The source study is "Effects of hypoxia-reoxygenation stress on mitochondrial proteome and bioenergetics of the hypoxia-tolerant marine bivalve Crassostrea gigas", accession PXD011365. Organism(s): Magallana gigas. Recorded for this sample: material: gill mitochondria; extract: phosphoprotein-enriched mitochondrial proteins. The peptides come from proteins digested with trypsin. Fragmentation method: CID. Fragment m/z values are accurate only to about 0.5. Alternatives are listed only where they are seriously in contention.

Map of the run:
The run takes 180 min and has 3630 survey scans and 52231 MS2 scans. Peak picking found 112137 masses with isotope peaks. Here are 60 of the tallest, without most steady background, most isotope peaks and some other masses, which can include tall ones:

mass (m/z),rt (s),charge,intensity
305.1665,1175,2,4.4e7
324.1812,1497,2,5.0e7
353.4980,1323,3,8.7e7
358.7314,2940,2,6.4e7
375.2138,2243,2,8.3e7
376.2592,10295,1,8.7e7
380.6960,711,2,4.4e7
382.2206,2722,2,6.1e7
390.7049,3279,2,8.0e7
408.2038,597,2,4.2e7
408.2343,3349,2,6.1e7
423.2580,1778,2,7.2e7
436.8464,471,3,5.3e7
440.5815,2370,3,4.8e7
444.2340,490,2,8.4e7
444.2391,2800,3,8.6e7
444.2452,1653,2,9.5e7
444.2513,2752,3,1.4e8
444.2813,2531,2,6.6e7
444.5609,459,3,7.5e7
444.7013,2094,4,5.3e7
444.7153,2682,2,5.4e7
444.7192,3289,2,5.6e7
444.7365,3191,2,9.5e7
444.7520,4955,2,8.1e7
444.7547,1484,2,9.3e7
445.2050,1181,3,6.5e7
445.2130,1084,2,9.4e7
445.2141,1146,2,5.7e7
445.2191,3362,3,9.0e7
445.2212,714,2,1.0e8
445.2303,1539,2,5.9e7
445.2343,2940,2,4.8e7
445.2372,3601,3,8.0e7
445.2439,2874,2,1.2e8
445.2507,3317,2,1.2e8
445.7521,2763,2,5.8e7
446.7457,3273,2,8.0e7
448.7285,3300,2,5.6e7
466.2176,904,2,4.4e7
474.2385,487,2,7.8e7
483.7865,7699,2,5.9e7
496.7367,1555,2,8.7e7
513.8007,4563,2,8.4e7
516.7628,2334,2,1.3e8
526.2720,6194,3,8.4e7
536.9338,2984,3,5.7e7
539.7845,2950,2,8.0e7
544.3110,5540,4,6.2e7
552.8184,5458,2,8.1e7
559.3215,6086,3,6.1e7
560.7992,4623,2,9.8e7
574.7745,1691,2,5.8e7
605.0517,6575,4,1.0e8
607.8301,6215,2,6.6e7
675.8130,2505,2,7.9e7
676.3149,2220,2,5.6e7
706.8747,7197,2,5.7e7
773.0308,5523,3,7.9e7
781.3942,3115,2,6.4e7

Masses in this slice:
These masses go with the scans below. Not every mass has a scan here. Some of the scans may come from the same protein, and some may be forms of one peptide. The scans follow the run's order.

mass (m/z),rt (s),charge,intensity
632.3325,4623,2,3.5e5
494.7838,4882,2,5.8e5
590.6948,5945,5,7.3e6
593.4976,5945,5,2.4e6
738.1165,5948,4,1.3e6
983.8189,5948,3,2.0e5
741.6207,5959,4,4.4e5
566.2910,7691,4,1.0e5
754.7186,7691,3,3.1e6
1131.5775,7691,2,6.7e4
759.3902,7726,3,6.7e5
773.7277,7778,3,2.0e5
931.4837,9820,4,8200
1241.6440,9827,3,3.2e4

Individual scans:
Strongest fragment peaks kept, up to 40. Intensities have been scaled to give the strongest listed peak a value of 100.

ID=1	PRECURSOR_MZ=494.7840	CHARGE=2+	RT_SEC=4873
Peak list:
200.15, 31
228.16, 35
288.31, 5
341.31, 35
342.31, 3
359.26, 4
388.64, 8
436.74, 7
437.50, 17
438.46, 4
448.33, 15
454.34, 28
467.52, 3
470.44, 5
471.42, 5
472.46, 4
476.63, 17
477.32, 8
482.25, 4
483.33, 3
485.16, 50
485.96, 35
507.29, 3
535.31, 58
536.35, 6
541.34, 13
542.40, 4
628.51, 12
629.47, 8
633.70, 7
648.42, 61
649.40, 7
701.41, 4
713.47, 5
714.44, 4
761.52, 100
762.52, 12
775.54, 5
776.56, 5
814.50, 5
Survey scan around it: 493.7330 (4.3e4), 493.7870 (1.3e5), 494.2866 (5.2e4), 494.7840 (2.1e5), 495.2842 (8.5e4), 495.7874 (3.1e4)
Suggested sequence: (cam)-GLLLSC(cam)IR [85%]
Ions assigned: 200.15 a2; 228.16 b2; 288.31 y2; 341.31 b3; 448.33 y3; 454.34 b4; 535.31 y4; 536.35 y4+i; 541.34 b5; 542.40 b5+i; 648.42 y5; 649.40 y5+i; 701.41 b6; 761.52 y6; 762.52 y6+i; 814.50 b7

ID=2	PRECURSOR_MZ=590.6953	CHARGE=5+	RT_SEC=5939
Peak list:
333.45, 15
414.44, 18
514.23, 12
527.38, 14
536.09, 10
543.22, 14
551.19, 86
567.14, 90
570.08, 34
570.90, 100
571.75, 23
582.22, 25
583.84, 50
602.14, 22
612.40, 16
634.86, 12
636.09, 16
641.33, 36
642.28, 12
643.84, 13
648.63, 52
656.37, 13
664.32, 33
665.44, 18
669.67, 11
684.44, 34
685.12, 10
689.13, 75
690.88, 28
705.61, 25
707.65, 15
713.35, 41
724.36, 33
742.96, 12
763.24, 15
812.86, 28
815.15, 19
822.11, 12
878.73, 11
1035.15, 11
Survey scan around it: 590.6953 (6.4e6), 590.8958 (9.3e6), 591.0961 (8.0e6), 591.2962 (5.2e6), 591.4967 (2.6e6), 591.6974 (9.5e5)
Suggested sequence: TPC(cam)GAVGHGALYHSQSPEAFFAHIPGIK [90%]
Ions assigned: 414.44 y4; 527.38 y5; 641.33 b19^3; 643.84 y17^3; 664.32 y6; 665.44 y6+i; 707.65 y13^2; 724.36 y20^3; 812.86 b16^2; 815.15 y15^2; 822.11 y23^3; 878.73 b25^3

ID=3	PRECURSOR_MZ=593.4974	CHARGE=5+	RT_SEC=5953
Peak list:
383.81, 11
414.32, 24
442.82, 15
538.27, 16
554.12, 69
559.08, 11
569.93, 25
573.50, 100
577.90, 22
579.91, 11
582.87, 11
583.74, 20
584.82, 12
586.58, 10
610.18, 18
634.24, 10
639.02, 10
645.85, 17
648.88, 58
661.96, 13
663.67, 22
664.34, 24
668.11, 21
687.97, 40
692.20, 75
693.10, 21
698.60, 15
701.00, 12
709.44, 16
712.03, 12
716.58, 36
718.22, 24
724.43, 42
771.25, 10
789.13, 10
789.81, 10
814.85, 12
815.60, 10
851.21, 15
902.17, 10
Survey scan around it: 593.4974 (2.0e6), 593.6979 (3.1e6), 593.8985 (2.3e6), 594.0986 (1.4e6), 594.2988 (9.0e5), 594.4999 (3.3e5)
Suggested sequence: TPC(pam)GAVGHGALYHSQSPEAFFAHIPGIK [30%]
Ions assigned: 414.32 y4; 664.34 y6; 712.03 b14^2; 724.43 y20^3; 771.25 y14^2; 814.85 y15^2; 851.21 b9

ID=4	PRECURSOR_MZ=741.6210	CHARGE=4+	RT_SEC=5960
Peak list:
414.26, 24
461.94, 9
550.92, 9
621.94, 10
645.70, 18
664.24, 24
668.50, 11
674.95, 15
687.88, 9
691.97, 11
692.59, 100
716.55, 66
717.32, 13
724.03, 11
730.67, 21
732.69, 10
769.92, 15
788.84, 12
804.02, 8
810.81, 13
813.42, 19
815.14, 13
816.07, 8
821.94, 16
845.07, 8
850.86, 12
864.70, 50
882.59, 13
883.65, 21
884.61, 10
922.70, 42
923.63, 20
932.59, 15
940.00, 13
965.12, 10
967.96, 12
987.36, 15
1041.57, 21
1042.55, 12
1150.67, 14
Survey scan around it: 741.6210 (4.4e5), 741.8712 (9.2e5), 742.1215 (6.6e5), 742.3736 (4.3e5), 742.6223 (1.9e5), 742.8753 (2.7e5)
Relative to scan 2, the neutral mass is about 14.01 Da heavier. Recurring here: that scan's y4, y15^2 and y23^3.
Suggested sequence: TPC(pam)GAVGHGALYHSQSPEAFFAHIPGIK [65%]
Ions assigned: 414.26 y4; 461.94 b10^2; 550.92 y10^2; 664.24 y6 or y12^2; 668.50 b13^2; 769.92 y21^3; 815.14 y15^2; 821.94 y23^3; 864.70 y25^3; 882.59 y8; 883.65 y16^2; 922.70 y26^3; 932.59 b18^2; 940.00 b27^3; 965.12 y17^2; 967.96 b19^2; 1041.57 b20^2; 1150.67 b22^2

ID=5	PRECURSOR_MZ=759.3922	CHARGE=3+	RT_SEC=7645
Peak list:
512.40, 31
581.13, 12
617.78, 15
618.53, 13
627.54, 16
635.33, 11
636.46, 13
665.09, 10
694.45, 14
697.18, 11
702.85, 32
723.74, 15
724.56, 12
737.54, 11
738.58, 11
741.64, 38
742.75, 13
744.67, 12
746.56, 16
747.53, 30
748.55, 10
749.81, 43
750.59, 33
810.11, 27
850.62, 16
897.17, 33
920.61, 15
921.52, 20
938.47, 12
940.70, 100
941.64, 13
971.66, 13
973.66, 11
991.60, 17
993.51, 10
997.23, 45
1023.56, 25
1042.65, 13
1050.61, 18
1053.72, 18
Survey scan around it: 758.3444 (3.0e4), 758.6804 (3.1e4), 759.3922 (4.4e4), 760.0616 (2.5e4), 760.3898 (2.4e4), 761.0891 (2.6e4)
Suggested sequence: GLLLSC(pam)IRDPNPC(cam)VFFEPK [40%]
Ions assigned: 512.40 y8^2; 617.78 y10^2; 627.54 b11^2 or y15^3; 702.85 y17^3; 810.11 y13^2; 897.17 y14^2; 940.70 y15^2; 997.23 y16^2; 1023.56 y8; 1042.65 b9; 1053.72 y17^2

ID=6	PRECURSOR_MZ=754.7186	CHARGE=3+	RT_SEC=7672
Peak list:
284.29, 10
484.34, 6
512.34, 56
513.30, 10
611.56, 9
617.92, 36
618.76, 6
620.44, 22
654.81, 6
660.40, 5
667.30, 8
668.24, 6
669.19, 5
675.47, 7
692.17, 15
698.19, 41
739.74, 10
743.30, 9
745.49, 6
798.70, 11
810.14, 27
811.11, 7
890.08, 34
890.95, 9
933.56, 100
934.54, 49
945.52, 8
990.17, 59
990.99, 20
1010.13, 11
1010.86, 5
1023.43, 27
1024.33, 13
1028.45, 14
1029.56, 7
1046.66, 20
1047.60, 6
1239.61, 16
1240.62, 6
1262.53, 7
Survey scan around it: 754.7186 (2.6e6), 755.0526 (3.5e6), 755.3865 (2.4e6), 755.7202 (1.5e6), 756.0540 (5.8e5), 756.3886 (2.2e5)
Suggested sequence: GLLLSC(cam)IRDPNPC(cam)VFFEPK [99%]
Ions assigned: 284.29 b3; 484.34 b5; 512.34 y8^2; 611.56 b11-H2O^2; 617.92 y10^2; 620.44 b11^2; 667.30 y5; 675.47 y11^2; 692.17 y17-H2O^3; 698.19 y17^3; 739.74 b13-H2O^2; 798.70 b14^2; 810.14 y13^2; 890.08 y14^2; 933.56 y15^2; 945.52 b16^2; 990.17 y16^2; 1010.13 b17^2; 1023.43 y8; 1024.33 y8+i; 1028.45 b9; 1029.56 b9+i; 1046.66 y17^2; 1239.61 b11; 1240.62 b11+i

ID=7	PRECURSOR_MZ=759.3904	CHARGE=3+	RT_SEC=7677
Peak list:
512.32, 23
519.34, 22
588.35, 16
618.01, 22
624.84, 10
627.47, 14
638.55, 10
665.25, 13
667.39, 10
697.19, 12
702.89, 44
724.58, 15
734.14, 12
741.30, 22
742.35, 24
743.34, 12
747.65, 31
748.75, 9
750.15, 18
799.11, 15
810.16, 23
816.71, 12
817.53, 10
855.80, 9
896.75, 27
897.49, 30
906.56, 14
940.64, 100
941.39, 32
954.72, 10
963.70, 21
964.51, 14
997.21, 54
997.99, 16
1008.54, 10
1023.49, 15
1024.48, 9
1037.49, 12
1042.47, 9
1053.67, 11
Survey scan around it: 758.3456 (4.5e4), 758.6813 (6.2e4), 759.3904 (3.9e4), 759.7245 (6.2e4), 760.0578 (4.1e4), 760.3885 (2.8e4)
Suggested sequence: GLLLSC(pam)IRDPNPC(cam)VFFEPK [40%]
Ions assigned: 618.01 y10^2; 627.47 b11^2 or y15^3; 667.39 y5; 702.89 y17^3; 810.16 y13^2; 940.64 y15^2; 997.21 y16^2; 1023.49 y8; 1024.48 y8+i; 1042.47 b9; 1053.67 y17^2

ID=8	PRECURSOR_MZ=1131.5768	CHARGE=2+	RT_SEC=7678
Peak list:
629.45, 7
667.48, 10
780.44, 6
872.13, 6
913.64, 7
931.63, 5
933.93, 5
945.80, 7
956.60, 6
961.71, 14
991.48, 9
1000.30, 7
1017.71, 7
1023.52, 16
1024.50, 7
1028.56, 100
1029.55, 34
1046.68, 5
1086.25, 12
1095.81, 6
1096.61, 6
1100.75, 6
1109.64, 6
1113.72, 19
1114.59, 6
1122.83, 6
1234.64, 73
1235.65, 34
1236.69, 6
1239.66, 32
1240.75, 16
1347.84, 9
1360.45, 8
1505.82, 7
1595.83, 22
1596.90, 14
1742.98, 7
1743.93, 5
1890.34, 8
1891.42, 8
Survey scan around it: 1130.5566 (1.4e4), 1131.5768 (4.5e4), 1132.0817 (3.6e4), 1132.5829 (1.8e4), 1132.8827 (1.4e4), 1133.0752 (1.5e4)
Same neutral mass as scan 6, in a different charge state and at about the same time. Shared peaks include that scan's b9, b11, y5, y8 and y17^2.
Suggested sequence: GLLLSC(cam)IRDPNPC(cam)VFFEPK [99%]
Ions assigned: 667.48 y5; 872.13 b15^2; 913.64 b8; 1023.52 y8; 1024.50 y8+i; 1028.56 b9; 1029.55 b9+i; 1046.68 y17^2; 1122.83 p-H2O^2; 1234.64 y10; 1235.65 y10+i; 1239.66 b11; 1240.75 b11+i; 1505.82 y12; 1595.83 b14; 1596.90 b14+i; 1742.98 b15; 1743.93 b15+i

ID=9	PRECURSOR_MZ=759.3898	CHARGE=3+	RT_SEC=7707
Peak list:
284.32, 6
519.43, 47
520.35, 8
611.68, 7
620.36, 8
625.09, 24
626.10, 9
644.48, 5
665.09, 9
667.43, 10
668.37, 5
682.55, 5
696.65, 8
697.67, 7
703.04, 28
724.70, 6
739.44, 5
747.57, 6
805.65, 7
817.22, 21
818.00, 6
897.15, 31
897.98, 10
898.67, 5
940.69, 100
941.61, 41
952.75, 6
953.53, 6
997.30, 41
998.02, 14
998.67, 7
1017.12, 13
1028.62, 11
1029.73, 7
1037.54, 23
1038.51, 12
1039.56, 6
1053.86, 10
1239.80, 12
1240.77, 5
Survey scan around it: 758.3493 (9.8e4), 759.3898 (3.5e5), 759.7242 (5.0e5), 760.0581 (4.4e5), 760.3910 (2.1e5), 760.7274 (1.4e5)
Against scan 8, this peptide measures about 14.01 Da heavier. The peaks in common include scan 8's b9, b11 and y5. Moved by the same mass, divided by the ion's charge: that scan's y8 to 1037.54, y17^2 to 1053.86.
Suggested sequence: GLLLSC(cam)IRDPNPC(pam)VFFEPK [65%]
Ions assigned: 284.32 b3; 519.43 y8^2; 620.36 b11^2; 625.09 y10^2; 644.48 b6; 665.09 y16^3; 667.43 y5; 668.37 y5+i; 682.55 y11^2; 703.04 y17^3; 739.44 b7-H2O; 805.65 b14^2; 817.22 y13^2; 897.15 y14^2; 940.69 y15^2; 952.75 b16^2; 997.30 y16^2; 1017.12 b17^2; 1028.62 b9; 1029.73 b9+i; 1037.54 y8; 1038.51 y8+i; 1053.86 y17^2; 1239.80 b11; 1240.77 b11+i

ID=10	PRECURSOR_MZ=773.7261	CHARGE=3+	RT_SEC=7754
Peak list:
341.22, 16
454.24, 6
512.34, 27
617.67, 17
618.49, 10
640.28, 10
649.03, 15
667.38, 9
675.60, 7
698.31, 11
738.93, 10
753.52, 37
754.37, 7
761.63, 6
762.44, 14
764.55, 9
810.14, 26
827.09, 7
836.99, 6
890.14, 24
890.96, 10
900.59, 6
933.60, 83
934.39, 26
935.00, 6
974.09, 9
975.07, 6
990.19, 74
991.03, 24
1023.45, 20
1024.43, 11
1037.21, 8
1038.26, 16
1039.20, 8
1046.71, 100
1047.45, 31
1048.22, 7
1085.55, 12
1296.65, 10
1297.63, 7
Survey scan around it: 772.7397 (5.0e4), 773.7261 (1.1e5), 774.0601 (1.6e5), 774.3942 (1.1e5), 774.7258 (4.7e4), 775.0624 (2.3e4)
Relative to scan 8, this peptide measures about 57.02 Da heavier. Recurring here: that scan's y5, y8 and y17^2. Moved by the same mass, divided by the ion's charge: that scan's b9 to 1085.55, b11 to 1296.65, b15^2 to 900.59.
Suggested sequence: (cam)-GLLLSC(cam)IRDPNPC(cam)VFFEPK [70%]
Ions assigned: 341.22 b3; 454.24 b4; 512.34 y8^2; 617.67 y10^2; 640.28 b11-NH3^2 or b11-H2O^2; 649.03 b11^2; 667.38 y5; 675.60 y11^2; 698.31 y17^3; 753.52 y12^2; 810.14 y13^2; 827.09 b14^2; 890.14 y14^2; 900.59 b15^2; 933.60 y15^2; 974.09 b16^2; 990.19 y16^2; 1023.45 y8; 1024.43 y8+i; 1046.71 y17^2; 1085.55 b9; 1296.65 b11; 1297.63 b11+i

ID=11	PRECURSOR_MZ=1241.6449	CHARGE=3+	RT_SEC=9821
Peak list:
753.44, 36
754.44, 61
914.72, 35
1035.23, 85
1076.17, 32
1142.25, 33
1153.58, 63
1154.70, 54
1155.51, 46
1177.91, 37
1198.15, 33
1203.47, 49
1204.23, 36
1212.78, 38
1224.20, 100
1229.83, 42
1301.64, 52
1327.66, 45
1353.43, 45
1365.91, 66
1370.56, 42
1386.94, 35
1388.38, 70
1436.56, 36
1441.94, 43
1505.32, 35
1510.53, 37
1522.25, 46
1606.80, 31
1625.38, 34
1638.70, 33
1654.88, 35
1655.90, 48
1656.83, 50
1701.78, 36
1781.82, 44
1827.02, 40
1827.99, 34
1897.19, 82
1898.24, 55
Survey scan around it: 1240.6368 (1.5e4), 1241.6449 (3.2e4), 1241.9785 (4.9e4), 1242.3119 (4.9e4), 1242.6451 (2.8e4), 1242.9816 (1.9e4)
Suggested sequence: MNLVQAINNTLDLTLATDPTAVLFGEDVAFGGVFR [60%]
Ions assigned: 753.44 y7; 1035.23 y20^2; 1142.25 y22^2; 1153.58 y11; 1154.70 y11+i; 1327.66 b12; 1436.56 b27^2; 1654.88 b15; 1701.78 b33^2; 1781.82 y17; 1827.02 b17; 1827.99 b17+i

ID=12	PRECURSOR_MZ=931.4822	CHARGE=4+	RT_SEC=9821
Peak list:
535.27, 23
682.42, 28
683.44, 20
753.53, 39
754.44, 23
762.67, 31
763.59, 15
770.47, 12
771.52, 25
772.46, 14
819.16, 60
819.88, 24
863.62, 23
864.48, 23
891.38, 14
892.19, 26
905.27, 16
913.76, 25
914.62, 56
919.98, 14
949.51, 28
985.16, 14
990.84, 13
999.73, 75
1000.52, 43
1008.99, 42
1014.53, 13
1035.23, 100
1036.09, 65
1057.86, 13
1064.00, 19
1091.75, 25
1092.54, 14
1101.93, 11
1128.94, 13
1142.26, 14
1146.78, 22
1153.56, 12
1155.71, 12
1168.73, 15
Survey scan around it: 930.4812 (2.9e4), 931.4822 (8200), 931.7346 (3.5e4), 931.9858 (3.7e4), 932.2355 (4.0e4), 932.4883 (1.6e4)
Suggested sequence: MNLVQAINNTLDLTLATDPTAVLFGEDVAFGGVFR [90%]
Ions assigned: 535.27 y5; 682.42 y6; 753.53 y7; 754.44 y7+i; 770.47 b7; 891.38 y17^2; 905.27 b17-H2O^2; 999.73 y19^2; 1035.23 y20^2; 1091.75 y21^2; 1142.26 y22^2; 1146.78 b22-H2O^2; 1153.56 y11; 1155.71 b22^2

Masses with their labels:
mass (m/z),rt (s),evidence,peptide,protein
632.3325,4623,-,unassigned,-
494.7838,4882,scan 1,(cam)-GLLLSC(cam)IR,"2-oxoisovalerate dehydrogenase subunit beta, mitochondrial (K1QL54)"
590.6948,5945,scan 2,TPC(cam)GAVGHGALYHSQSPEAFFAHIPGIK,"2-oxoisovalerate dehydrogenase subunit beta, mitochondrial (K1QL54)"
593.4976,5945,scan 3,TPC(pam)GAVGHGALYHSQSPEAFFAHIPGIK (only a guess),"2-oxoisovalerate dehydrogenase subunit beta, mitochondrial (K1QL54), if the peptide is right"
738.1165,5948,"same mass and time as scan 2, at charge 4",TPC(cam)GAVGHGALYHSQSPEAFFAHIPGIK,"2-oxoisovalerate dehydrogenase subunit beta, mitochondrial (K1QL54)"
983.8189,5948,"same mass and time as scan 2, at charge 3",TPC(cam)GAVGHGALYHSQSPEAFFAHIPGIK,"2-oxoisovalerate dehydrogenase subunit beta, mitochondrial (K1QL54)"
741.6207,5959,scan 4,TPC(pam)GAVGHGALYHSQSPEAFFAHIPGIK (uncertain),"2-oxoisovalerate dehydrogenase subunit beta, mitochondrial (K1QL54), if the peptide is right"
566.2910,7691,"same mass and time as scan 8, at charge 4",GLLLSC(cam)IRDPNPC(cam)VFFEPK,"2-oxoisovalerate dehydrogenase subunit beta, mitochondrial (K1QL54)"
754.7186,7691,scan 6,GLLLSC(cam)IRDPNPC(cam)VFFEPK,"2-oxoisovalerate dehydrogenase subunit beta, mitochondrial (K1QL54)"
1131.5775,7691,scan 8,GLLLSC(cam)IRDPNPC(cam)VFFEPK,"2-oxoisovalerate dehydrogenase subunit beta, mitochondrial (K1QL54)"
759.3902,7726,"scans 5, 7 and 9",GLLLSC(cam)IRDPNPC(pam)VFFEPK (uncertain),"2-oxoisovalerate dehydrogenase subunit beta, mitochondrial (K1QL54), if the peptide is right"
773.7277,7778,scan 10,(cam)-GLLLSC(cam)IRDPNPC(cam)VFFEPK (uncertain),"2-oxoisovalerate dehydrogenase subunit beta, mitochondrial (K1QL54), if the peptide is right"
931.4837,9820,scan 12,MNLVQAINNTLDLTLATDPTAVLFGEDVAFGGVFR,"2-oxoisovalerate dehydrogenase subunit beta, mitochondrial (K1QL54)"
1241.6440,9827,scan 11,MNLVQAINNTLDLTLATDPTAVLFGEDVAFGGVFR (uncertain),"2-oxoisovalerate dehydrogenase subunit beta, mitochondrial (K1QL54), if the peptide is right"

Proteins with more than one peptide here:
- Scans 1, 2, 6, 8 and 12: 4 peptides of 2-oxoisovalerate dehydrogenase subunit beta, mitochondrial (CGI_10011089, K1QL54, Magallana gigas). These scans cover residues 52-86, 167-194 and 206-224 of its 395 residues. Scans 3, 4, 5, 7, 9, 10 and 11 may belong here too.